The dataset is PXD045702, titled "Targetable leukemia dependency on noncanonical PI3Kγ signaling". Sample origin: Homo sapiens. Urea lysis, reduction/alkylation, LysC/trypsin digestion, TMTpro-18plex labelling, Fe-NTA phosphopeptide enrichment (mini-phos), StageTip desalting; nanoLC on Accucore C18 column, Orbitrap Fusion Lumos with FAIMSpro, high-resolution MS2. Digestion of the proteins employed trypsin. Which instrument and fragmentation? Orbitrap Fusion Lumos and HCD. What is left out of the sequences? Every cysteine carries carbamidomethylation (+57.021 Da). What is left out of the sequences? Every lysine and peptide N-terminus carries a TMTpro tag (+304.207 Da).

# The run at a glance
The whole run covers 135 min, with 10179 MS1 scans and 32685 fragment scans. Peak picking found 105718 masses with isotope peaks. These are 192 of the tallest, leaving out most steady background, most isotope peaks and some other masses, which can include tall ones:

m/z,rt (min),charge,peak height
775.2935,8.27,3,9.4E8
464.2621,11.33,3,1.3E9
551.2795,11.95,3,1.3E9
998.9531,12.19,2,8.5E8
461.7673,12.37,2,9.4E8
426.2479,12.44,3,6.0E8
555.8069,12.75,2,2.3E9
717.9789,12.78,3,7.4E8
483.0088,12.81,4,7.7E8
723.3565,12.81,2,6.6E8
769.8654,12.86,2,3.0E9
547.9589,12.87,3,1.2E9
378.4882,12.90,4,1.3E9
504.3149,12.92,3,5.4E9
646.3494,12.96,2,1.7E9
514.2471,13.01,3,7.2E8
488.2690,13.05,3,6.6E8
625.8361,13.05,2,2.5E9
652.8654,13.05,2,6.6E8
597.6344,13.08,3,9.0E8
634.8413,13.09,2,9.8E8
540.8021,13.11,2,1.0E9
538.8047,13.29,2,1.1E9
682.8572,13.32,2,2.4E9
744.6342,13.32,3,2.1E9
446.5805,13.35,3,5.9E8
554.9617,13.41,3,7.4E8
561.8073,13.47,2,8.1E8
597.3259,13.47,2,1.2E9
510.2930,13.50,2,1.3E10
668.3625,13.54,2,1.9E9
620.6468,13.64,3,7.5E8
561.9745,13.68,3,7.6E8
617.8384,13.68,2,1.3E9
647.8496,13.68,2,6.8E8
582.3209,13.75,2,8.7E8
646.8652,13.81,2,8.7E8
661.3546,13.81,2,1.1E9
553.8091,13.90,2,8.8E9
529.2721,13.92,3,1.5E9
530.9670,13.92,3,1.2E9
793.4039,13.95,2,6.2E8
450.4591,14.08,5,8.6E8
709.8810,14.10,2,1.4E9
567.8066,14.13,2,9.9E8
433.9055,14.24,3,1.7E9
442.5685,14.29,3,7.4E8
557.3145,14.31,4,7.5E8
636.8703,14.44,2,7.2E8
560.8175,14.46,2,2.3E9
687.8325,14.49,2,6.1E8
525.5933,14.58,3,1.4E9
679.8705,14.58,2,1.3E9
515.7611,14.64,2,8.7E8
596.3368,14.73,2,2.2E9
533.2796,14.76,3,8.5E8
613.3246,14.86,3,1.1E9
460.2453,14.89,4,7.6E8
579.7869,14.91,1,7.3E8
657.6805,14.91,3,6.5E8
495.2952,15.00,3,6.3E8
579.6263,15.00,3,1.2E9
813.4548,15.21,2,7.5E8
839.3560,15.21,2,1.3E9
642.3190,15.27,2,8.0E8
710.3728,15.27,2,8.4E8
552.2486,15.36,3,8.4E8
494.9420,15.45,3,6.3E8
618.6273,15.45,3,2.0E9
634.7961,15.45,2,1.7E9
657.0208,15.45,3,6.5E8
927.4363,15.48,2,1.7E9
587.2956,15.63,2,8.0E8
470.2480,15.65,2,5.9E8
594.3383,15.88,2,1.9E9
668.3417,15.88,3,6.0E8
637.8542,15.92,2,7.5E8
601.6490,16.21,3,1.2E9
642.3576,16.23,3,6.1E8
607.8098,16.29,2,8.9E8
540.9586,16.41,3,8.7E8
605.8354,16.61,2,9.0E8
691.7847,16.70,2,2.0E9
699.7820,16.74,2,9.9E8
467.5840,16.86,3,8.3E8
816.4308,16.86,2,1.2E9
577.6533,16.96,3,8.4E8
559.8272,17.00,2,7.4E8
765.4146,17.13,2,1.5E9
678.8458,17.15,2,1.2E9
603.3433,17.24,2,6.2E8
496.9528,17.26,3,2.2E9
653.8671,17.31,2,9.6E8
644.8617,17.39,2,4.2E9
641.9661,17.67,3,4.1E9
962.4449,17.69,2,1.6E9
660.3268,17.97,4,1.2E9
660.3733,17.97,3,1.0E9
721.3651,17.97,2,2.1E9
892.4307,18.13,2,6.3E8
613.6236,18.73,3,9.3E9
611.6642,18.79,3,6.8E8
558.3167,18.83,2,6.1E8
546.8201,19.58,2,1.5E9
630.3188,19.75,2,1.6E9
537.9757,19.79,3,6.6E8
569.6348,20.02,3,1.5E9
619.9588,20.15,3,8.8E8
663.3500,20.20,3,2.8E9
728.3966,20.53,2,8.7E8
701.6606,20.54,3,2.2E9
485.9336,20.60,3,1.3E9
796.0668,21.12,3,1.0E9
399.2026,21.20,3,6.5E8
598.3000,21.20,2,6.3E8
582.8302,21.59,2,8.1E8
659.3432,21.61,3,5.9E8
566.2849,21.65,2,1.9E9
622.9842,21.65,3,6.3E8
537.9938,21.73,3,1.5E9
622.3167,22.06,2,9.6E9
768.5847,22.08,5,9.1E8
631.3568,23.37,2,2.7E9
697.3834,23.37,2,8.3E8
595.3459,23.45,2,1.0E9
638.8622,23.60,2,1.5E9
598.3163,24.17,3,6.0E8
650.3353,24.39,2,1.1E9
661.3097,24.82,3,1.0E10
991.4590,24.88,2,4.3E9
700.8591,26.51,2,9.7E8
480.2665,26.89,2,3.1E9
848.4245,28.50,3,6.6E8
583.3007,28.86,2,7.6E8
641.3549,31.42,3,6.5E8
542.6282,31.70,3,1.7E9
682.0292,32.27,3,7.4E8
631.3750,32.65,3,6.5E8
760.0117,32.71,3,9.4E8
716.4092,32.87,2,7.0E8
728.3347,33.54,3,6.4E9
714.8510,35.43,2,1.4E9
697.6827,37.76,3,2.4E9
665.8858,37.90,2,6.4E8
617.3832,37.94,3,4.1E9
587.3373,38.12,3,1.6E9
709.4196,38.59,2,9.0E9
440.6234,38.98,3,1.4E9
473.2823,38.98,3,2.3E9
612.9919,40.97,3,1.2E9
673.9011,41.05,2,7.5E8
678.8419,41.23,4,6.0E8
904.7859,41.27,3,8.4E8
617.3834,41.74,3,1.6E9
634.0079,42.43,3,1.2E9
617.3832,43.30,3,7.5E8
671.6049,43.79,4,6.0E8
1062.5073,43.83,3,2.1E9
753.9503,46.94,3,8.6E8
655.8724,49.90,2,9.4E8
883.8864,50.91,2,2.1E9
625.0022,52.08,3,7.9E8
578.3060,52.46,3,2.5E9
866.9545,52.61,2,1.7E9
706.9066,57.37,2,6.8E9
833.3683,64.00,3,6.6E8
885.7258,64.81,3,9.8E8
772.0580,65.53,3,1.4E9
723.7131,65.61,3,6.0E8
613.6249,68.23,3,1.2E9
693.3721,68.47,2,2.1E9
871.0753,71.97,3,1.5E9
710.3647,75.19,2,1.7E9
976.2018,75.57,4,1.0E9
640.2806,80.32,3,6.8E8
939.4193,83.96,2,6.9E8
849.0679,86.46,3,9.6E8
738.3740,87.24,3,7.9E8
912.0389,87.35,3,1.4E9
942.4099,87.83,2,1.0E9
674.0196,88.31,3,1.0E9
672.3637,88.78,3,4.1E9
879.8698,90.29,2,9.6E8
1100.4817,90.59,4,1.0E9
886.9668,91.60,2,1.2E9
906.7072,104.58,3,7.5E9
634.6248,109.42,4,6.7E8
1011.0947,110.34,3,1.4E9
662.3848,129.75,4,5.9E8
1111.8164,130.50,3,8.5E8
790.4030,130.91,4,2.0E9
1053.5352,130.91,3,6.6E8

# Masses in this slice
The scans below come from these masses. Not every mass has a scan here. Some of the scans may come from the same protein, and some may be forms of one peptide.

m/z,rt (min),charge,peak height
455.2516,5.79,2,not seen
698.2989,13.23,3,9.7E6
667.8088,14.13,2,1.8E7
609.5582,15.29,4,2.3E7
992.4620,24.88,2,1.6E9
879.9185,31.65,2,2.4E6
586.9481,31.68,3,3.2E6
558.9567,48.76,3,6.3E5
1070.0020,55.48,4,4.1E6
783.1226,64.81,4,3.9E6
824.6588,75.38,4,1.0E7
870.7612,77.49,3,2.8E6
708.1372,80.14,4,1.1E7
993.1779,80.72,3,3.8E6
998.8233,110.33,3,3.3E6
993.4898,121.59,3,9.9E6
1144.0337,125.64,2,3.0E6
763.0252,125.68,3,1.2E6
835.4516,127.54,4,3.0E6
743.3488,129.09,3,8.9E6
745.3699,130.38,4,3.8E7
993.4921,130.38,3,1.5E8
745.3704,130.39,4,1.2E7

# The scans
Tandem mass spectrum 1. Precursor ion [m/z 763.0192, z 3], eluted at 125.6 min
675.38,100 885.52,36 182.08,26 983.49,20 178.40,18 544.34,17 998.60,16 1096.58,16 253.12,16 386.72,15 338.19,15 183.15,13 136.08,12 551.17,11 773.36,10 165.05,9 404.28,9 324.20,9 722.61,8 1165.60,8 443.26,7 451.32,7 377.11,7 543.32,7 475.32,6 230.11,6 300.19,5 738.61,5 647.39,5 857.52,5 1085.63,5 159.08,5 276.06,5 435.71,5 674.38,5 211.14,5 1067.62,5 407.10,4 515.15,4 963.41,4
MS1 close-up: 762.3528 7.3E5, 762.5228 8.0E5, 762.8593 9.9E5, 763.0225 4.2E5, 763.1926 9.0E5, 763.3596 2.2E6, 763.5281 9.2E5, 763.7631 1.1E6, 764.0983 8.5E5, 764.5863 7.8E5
Peptide call: VAS[Phospho]MPLISSTCDMVSAAY (prob. 0.99)
Protein: Perilipin-3 (PLIN3, O60664)
Explained peaks: Imm-Y at 136.08, internal SA at 159.08, y1 at 182.08, internal PL-CO at 183.15, internal PL at 211.14, internal SAA at 230.11, y2 at 253.12, internal CD at 276.06, internal TCD at 377.11, b1 at 404.28, internal CDM at 407.10, b2 at 475.32, b3-H3PO4 at 544.34, b4-H3PO4 at 675.38, b4 at 773.36, b6-H3PO4 at 885.52, b6 at 983.49, b7-H3PO4 at 998.60, b8-H3PO4 at 1085.63, b7 at 1096.58, b8-H2O at 1165.60

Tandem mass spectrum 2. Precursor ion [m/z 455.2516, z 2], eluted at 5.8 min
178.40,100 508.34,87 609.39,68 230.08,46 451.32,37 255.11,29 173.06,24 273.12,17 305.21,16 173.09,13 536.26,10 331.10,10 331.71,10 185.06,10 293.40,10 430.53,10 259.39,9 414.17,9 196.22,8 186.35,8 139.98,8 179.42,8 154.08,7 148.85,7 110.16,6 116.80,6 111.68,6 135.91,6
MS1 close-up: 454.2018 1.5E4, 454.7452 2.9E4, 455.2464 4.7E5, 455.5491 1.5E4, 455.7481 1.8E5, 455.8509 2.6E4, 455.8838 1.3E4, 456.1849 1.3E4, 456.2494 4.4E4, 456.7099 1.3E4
Peptide call: no confident match

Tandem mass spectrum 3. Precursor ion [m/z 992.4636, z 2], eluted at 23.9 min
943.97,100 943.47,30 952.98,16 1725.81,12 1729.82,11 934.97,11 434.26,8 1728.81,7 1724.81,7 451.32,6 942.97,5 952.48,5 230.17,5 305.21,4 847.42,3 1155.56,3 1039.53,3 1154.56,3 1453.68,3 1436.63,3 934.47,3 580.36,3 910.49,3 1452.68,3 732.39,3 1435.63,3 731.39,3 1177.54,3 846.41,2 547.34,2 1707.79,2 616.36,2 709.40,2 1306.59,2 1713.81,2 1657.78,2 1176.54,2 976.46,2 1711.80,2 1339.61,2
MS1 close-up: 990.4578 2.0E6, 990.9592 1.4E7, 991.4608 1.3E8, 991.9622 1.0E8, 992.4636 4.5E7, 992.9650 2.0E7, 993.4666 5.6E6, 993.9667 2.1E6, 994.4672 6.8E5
Peptide call: unknown

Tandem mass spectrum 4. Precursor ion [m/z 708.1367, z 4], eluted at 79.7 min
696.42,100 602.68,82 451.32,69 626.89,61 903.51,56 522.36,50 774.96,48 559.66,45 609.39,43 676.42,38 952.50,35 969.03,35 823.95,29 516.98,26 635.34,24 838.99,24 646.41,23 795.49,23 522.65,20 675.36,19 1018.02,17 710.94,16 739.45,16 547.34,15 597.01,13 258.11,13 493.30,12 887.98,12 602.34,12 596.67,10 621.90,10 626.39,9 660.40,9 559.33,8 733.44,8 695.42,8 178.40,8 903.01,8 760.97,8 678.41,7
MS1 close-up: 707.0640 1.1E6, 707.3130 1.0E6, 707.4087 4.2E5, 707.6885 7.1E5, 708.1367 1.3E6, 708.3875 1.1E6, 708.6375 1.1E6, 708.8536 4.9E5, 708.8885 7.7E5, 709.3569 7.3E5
Peptide call: ELVSSKVS[Phospho]GAQEMVSSAK (prob. 0.95)
Protein: Perilipin-3 (PLIN3, O60664)
Explained peaks: internal QE at 258.11, y1 at 451.32, y2 at 522.36, b2 at 547.34, y3 at 609.39, b6 2+ at 626.89, b3 at 646.41, b7 2+ at 676.42, y4-H2O at 678.41, y4 at 696.42, b8-H3PO4 2+ at 710.94, b4 at 733.44, b9-H3PO4 2+ at 739.45, b10-H3PO4 2+ at 774.96, y5 at 795.49, b10 2+ at 823.95, b11-H3PO4 2+ at 838.99, b11 2+ at 887.98, b12-H3PO4 2+ at 903.51, b12 2+ at 952.50, b13-H3PO4 2+ at 969.03, b13 2+ at 1018.02

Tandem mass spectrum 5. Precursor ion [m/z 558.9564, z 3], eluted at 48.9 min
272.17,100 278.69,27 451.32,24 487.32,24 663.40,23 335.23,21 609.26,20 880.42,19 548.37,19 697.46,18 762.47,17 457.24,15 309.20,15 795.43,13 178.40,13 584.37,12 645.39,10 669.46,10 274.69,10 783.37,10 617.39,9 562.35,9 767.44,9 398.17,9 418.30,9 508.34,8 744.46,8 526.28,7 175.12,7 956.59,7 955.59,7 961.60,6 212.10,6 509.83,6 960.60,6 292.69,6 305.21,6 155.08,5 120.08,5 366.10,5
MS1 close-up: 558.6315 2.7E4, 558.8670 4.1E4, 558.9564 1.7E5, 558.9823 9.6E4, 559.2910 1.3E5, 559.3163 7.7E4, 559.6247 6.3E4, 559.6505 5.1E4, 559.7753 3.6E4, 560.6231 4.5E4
Peptide call: LS[Phospho]PLPGGPGAGDPR (prob. 0.99)
Protein: NGFI-A-binding protein 2 (NAB2, Q15742)
Explained peaks: y1 at 175.12, internal PGG at 212.10, y2 at 272.17, cleaved tag at 305.21, internal PGAGD at 398.17, b1 at 418.30, b2-H3PO4 at 487.32, b3-H3PO4 at 584.37, b4-H3PO4 at 697.46, a4 at 767.44, y9 at 783.37, b4 at 795.43, y10 at 880.42

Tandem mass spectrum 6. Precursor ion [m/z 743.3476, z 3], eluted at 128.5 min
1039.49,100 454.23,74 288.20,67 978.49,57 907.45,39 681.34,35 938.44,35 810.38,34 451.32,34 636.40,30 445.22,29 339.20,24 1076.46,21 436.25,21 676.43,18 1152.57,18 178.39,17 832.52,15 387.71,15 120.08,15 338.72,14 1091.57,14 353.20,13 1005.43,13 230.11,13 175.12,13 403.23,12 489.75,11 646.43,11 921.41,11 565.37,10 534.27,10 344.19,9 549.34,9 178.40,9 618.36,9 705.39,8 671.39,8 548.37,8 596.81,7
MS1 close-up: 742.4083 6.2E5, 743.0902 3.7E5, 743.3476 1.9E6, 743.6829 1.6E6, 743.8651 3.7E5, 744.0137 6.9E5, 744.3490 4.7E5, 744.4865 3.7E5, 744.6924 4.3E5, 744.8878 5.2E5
Peptide call: MLS[Phospho]SSDAITQEFMDLR (prob. 0.65); alternatively MLSS[Phospho]SDAITQEFMDLR (prob. 0.30)
The site of the modification is ambiguous.
Protein: Microtubule-actin cross-linking factor 1, isoforms 1/2/3/4/5 (MACF1, Q9UPN3)
Explained peaks under the best match: Imm-F at 120.08, y1 at 175.12, internal TQ at 230.11, y2 at 288.20, y3 at 403.23, b1 at 436.25, y4 at 534.27, b2 at 549.34, b3-H3PO4 at 618.36, y5 at 681.34, b4-H3PO4 at 705.39, y6 at 810.38, b6-H3PO4 at 907.45, y7-NH3 at 921.41, y7 at 938.44, b7-H3PO4 at 978.49, b6 at 1005.43, y8 at 1039.49, b7 at 1076.46, b8-H3PO4 at 1091.57, y9 at 1152.57

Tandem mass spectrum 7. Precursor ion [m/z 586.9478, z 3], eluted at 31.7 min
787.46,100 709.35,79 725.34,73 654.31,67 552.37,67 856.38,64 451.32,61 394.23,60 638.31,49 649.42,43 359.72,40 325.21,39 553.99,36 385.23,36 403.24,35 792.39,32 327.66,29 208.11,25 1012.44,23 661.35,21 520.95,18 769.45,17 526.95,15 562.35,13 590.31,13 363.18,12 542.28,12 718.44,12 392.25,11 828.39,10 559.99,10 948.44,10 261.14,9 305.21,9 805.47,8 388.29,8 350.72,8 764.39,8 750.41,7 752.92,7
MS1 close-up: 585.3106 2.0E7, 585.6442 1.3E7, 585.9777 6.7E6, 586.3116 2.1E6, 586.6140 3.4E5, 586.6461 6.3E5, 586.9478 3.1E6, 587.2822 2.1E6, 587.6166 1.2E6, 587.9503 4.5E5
Peptide call: SM[Oxidation]DAMSS[Phospho]PTK (prob. 0.95)
Protein: Microtubule-actin cross-linking factor 1, isoforms 1/2/3/4/5 (MACF1, Q9UPN3)
Explained peaks: cleaved tag at 305.21, y3 2+ at 325.21, y4-H3PO4 2+ at 359.72, b1 at 392.25, y5-H3PO4 2+ at 403.24, y1 at 451.32, y2 at 552.37, b3-CH4SO at 590.31, y3 at 649.42, b3 at 654.31, b4-CH4SO at 661.35, y4-H3PO4 at 718.44, b4 at 725.34, b5-CH4SO at 792.39, y5-H3PO4 at 805.47, a5 at 828.39, b5 at 856.38, b7-H3PO4 at 1012.44

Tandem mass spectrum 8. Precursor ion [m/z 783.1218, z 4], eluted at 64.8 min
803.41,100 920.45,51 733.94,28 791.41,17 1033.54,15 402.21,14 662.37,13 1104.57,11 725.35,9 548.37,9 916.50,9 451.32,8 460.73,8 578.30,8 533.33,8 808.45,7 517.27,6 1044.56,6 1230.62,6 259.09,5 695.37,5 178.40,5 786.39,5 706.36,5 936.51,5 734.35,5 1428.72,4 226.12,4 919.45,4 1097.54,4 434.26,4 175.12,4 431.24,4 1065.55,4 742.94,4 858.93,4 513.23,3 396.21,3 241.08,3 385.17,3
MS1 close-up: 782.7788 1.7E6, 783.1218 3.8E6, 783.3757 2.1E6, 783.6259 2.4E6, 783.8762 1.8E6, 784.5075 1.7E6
Peptide call: EVEEELATSGGQS[Phospho]PTGEQIPQFQQR (prob. 0.75); alternatively EVEEELATS[Phospho]GGQSPTGEQIPQFQQR (prob. 0.20); alternatively EVEEELAT[Phospho]SGGQSPTGEQIPQFQQR (prob. 0.05)
The site of the modification is ambiguous.
Protein: Microtubule-actin cross-linking factor 1, isoforms 1/2/3/4/5 (MACF1, Q9UPN3)
Explained peaks under the best match: y1 at 175.12, internal PQ at 226.12, internal EE-H2O at 241.08, internal EE at 259.09, internal PTGE at 385.17, y6 2+ at 402.21, y3 at 431.24, b1 at 434.26, internal PTGEQ at 513.23, b2 at 533.33, y4 at 578.30, b3 at 662.37, y5 at 706.36, y6-NH3 at 786.39, b4 at 791.41, y6 at 803.41, y7 at 916.50, b5 at 920.45, b6 at 1033.54, y8 at 1044.56, b7 at 1104.57, y10 at 1230.62, y12 at 1428.72

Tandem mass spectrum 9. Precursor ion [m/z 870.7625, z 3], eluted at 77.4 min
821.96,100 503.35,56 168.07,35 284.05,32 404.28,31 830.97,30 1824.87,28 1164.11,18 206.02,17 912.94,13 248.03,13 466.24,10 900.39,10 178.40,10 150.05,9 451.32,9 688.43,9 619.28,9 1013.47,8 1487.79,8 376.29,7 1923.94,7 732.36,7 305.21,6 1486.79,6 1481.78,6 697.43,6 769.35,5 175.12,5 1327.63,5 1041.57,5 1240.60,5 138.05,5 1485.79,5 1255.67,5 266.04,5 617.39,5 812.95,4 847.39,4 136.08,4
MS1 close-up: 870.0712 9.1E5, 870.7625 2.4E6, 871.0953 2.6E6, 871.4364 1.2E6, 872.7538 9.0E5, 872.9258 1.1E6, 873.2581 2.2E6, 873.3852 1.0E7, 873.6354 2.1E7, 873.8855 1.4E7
Peptide call: LQAALAS[Phospho]TQQFQQMFDELR at M+1 (prob. 0.20); alternatively LQAALAST[Phospho]QQFQQMFDELR at M+1 (prob. 0.10)
The site of the modification is ambiguous.
Protein: Microtubule-actin cross-linking factor 1, isoforms 1/2/3/4/5 (MACF1, Q9UPN3), if the peptide is right
Explained peaks under the best match: y1 at 175.12, cleaved tag at 305.21, b3 at 617.39, b4 at 688.43

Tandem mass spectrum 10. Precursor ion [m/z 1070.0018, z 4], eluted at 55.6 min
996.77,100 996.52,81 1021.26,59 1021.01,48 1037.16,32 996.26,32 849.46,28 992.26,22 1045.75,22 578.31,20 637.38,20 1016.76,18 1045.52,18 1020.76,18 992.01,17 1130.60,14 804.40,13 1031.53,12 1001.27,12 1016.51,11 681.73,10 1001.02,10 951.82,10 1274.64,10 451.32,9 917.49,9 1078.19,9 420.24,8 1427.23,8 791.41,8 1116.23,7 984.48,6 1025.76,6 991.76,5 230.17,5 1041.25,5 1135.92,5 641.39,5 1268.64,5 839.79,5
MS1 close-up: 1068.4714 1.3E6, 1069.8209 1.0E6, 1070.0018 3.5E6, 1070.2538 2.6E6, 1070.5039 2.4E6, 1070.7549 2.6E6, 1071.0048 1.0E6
Peptide call: DSAPELNVS[Phospho]S[Phospho]S[Phospho]ETEEDKEEAKPDGEK (prob. 0.35); alternatively DSAPELNVSS[Phospho]S[Phospho]ET[Phospho]EEDKEEAKPDGEK (prob. 0.20); alternatively DSAPELNVS[Phospho]SS[Phospho]ET[Phospho]EEDKEEAKPDGEK (prob. 0.15); alternatively DSAPELNVS[Phospho]S[Phospho]SET[Phospho]EEDKEEAKPDGEK (prob. 0.15)
The site of the modification is ambiguous.
Protein: Ubiquitin carboxyl-terminal hydrolase 48 (USP48, Q86UV5), if the peptide is right
Explained peaks under the best match: b1 at 420.24, y1 at 451.32, b3 at 578.31, y3 at 637.38, y6 2+ at 641.39, y10 3+ at 681.73, b5 at 804.40, y14 3+ at 839.79, y5 at 849.46, b6 at 917.49, b7 at 1031.53, b8 at 1130.60

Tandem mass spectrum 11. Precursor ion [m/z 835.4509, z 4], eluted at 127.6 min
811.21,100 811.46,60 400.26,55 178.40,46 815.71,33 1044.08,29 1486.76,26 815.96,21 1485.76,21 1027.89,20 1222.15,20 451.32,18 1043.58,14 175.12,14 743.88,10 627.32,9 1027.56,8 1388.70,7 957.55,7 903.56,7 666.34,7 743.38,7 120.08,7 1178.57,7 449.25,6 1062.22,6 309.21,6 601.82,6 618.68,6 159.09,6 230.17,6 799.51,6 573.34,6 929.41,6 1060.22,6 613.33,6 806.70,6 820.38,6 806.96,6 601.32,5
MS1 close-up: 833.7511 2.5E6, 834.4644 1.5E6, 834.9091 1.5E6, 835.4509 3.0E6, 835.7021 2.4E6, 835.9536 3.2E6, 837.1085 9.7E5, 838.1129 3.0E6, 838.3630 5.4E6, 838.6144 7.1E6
Peptide call: VGRLS[Phospho]PCVPAKPPLAEFEEGLLDR (prob. 0.90)
Protein: NGFI-A-binding protein 2 (NAB2, Q15742)
Explained peaks: Imm-F at 120.08, y1 at 175.12, b3 2+ at 309.21, b5-H3PO4 2+ at 400.26, b5 2+ at 449.25, y5 at 573.34, b11 3+ at 618.68, b8 2+ at 627.32, y13 2+ at 743.38, y13 2+ isotope at 743.88, b5-H3PO4 at 799.51, internal PCVPAK at 957.55, y16 2+ at 1043.58, y16 2+ isotope at 1044.08, y10 at 1178.57, y12 at 1388.70, y13 at 1485.76, y13 isotope at 1486.76

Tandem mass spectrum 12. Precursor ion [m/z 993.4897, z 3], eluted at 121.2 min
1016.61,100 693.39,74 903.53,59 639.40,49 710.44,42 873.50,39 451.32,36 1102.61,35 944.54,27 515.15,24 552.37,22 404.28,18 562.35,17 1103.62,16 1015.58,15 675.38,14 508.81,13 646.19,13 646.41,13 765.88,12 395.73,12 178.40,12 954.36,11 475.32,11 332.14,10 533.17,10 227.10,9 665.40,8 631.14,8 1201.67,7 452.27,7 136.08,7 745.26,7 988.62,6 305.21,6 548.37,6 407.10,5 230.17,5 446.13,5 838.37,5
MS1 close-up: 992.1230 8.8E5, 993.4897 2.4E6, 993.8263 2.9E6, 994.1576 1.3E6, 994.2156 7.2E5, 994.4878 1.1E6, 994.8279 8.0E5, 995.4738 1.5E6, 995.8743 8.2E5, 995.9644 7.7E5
Against scan 1, the neutral mass is about 691.41 Da heavier. Shared peaks include scan 1's b1 and b2. Shifted by that mass: scan 1's y1 to 873.50 (y5 here), y2 to 944.54 (y6 here).
Peptide call: VASMPLISS[Phospho]TCDMVSAAYASTK (prob. 0.60); alternatively VASMPLIS[Phospho]STCDMVSAAYASTK (prob. 0.20); alternatively VASMPLISST[Phospho]CDMVSAAYASTK (prob. 0.15)
The site of the modification is ambiguous.
Protein: Perilipin-3 (PLIN3, O60664)
Explained peaks under the best match: Imm-Y at 136.08, cleaved tag at 305.21, b1 at 404.28, internal CDM at 407.10, y1 at 451.32, b2 at 475.32, y2 at 552.37, b3 at 562.35, y3 at 639.40, a4 at 665.40, b4-H2O at 675.38, b4 at 693.39, y4 at 710.44, y5 at 873.50, b6 at 903.53, y6 at 944.54, a7 at 988.62, y7 at 1015.58, b7 at 1016.61, y8 at 1102.61, y9 at 1201.67

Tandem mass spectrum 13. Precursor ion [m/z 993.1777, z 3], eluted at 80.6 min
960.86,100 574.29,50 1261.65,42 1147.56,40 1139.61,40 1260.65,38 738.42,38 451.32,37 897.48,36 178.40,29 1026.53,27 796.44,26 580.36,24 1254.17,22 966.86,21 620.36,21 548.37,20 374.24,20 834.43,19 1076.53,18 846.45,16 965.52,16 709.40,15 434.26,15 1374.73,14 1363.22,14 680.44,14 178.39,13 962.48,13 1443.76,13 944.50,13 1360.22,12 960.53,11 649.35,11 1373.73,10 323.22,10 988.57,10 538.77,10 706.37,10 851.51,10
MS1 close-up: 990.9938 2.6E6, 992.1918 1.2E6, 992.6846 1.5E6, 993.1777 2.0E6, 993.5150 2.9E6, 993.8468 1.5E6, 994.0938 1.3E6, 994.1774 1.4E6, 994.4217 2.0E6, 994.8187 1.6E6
Peptide call: ENTGQQNAIIS[Phospho]PTVLETSEEK at M+1 (prob. 0.90); alternatively ENTGQQNAIISPT[Phospho]VLETSEEK at M+1 (prob. 0.10)
The site of the modification is ambiguous.
Protein: Microtubule-actin cross-linking factor 1, isoforms 1/2/3/4/5 (MACF1, Q9UPN3)
Explained peaks under the best match: b1 at 434.26, y1 at 451.32, y2 at 580.36, b3 at 649.35, b4 at 706.37, y3 at 709.40, y4 at 796.44, b5 at 834.43, y5 at 897.48, b6 at 962.48, y6 at 1026.53, b7 at 1076.53, y7 at 1139.61, b8 at 1147.56, b9 at 1260.65, b9 isotope at 1261.65, b10 at 1373.73, b10 isotope at 1374.73

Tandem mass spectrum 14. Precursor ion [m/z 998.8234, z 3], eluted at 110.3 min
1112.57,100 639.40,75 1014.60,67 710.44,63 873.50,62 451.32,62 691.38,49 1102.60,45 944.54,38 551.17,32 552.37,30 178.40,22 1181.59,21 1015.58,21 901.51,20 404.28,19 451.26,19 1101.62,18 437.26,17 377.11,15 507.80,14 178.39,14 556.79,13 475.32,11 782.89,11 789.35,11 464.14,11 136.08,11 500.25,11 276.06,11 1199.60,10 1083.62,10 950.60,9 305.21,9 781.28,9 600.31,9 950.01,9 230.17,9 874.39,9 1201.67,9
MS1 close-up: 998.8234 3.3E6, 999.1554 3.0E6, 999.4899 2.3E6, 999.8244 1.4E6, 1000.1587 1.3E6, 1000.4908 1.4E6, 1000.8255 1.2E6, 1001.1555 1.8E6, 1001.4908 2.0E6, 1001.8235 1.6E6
Peptide call: VAS[Phospho]M[Oxidation]PLISSTCDMVSAAYASTK (prob. 0.99)
Protein: Perilipin-3 (PLIN3, O60664)
Explained peaks: Imm-Y at 136.08, internal CD at 276.06, cleaved tag at 305.21, internal TCD at 377.11, b1 at 404.28, y1 at 451.32, internal STCD at 464.14, b2 at 475.32, y2 at 552.37, y3 at 639.40, b4-H3PO4 at 691.38, y4 at 710.44, b4 at 789.35, y5 at 873.50, b6-H3PO4 at 901.51, y6 at 944.54, b7-H3PO4 at 1014.60, y7 at 1015.58, b8-H3PO4 at 1101.62, y8 at 1102.60, b7 at 1112.57, b8-H2O at 1181.59, b8 at 1199.60, y9 at 1201.67

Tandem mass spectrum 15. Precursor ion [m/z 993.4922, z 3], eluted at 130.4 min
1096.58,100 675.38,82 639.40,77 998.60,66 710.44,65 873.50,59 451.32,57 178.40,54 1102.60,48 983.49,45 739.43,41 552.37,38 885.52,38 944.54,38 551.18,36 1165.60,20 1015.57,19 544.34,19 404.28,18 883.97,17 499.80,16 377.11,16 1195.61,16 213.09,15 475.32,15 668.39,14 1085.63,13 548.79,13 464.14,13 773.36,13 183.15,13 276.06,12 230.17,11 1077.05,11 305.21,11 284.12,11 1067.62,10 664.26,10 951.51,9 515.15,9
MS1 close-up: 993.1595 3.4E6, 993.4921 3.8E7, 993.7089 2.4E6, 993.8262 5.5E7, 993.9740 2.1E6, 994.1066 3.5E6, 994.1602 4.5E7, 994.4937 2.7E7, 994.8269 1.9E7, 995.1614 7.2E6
Relative to scan 14, the neutral mass is about 15.99 Da lighter. The peaks in common include scan 14's y1, y2, y3, y4, y5, y6, y7 and y8. Shifted by that mass: that scan's b4 to 773.36, b7 to 1096.58.
Peptide call: VAS[Phospho]MPLISSTCDMVSAAYASTK (prob. 0.99)
Protein: Perilipin-3 (PLIN3, O60664)
Explained peaks: internal CD at 276.06, cleaved tag at 305.21, internal TCD at 377.11, b1 at 404.28, y1 at 451.32, internal STCD at 464.14, b2 at 475.32, b3-H3PO4 at 544.34, y2 at 552.37, y3 at 639.40, b4-H3PO4 at 675.38, y4 at 710.44, b4 at 773.36, y5 at 873.50, b6-H3PO4 at 885.52, y6 at 944.54, b6 at 983.49, b7-H3PO4 at 998.60, y7 at 1015.57, b8-H3PO4 at 1085.63, b7 at 1096.58, y8 at 1102.60, b8-H2O at 1165.60

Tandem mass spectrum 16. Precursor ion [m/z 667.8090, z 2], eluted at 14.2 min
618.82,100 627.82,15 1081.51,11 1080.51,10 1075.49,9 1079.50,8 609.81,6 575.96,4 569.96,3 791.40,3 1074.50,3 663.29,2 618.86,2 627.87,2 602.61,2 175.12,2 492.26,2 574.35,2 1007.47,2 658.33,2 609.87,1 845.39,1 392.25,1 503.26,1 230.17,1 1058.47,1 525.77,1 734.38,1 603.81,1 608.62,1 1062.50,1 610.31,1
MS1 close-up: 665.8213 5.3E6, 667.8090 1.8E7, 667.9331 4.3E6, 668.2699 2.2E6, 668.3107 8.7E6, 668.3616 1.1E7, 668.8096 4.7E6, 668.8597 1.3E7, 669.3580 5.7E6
Peptide call: SIS[Phospho]CGPSSR (prob. 0.98)
Protein: Isoform 2 of Myomegalin (PDE4DIP, Q5VU43-2) (or a close relative)
Explained peaks: y1 at 175.12, b1 at 392.25, y5 at 503.26, b3-H3PO4 at 574.35, prec-H3PO4 2+ at 618.82, y6 at 663.29, b4-H3PO4 at 734.38, b5-H3PO4 at 791.40, y8-H3PO4 at 845.39

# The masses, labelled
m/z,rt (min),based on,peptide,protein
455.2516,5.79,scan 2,unknown,-
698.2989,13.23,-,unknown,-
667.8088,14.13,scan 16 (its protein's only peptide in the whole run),SIS[Phospho]CGPSSR,PDE4DIP (or a close relative) (rests on one peptide)
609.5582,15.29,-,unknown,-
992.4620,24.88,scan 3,unknown,-
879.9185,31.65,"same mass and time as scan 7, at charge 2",SM[Oxidation]DAMSS[Phospho]PTK,MACF1
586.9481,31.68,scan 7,SM[Oxidation]DAMSS[Phospho]PTK,MACF1
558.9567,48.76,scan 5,LS[Phospho]PLPGGPGAGDPR,NAB2
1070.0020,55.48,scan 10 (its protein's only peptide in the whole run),DSAPELNVS[Phospho]S[Phospho]S[Phospho]ETEEDKEEAKPDGEK (only a guess),"USP48, if the peptide is right (rests on one peptide)"
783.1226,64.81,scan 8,EVEEELATSGGQS[Phospho]PTGEQIPQFQQR (site uncertain),MACF1
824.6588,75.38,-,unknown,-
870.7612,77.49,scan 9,LQAALAS[Phospho]TQQFQQMFDELR at M+1 (only a guess),"MACF1, if the peptide is right"
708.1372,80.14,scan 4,ELVSSKVS[Phospho]GAQEMVSSAK,PLIN3
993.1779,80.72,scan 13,ENTGQQNAIIS[Phospho]PTVLETSEEK at M+1 (site uncertain),MACF1
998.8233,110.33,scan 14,VAS[Phospho]M[Oxidation]PLISSTCDMVSAAYASTK,PLIN3
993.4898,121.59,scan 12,VASMPLISS[Phospho]TCDMVSAAYASTK (site uncertain),PLIN3
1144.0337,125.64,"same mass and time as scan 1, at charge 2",VAS[Phospho]MPLISSTCDMVSAAY,PLIN3
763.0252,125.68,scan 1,VAS[Phospho]MPLISSTCDMVSAAY,PLIN3
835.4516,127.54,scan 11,VGRLS[Phospho]PCVPAKPPLAEFEEGLLDR,NAB2
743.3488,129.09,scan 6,MLS[Phospho]SSDAITQEFMDLR (site uncertain),MACF1
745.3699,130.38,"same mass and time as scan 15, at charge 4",VAS[Phospho]MPLISSTCDMVSAAYASTK,PLIN3
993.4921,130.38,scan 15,VAS[Phospho]MPLISSTCDMVSAAYASTK,PLIN3
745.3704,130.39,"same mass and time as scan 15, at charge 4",VAS[Phospho]MPLISSTCDMVSAAYASTK,PLIN3

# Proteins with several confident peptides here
- Scans 1, 4, 12, 14 and 15: 3 peptides of Perilipin-3 (PLIN3, O60664). These scans cover residues 29-50 and 123-140 of its 434 residues.
- Scans 5 and 11: 2 peptides of NGFI-A-binding protein 2 (NAB2, Q15742). These scans cover residues 170-183 and 475-498 of its 525 residues.
- Scans 6, 7, 8 and 13: 4 peptides of Microtubule-actin cross-linking factor 1, isoforms 1/2/3/4/5 (MACF1, Q9UPN3). These scans cover residues 1374-1389, 3288-3308, 4490-4499 and 5580-5604 of its 7388 residues. Scan 9 may belong here too.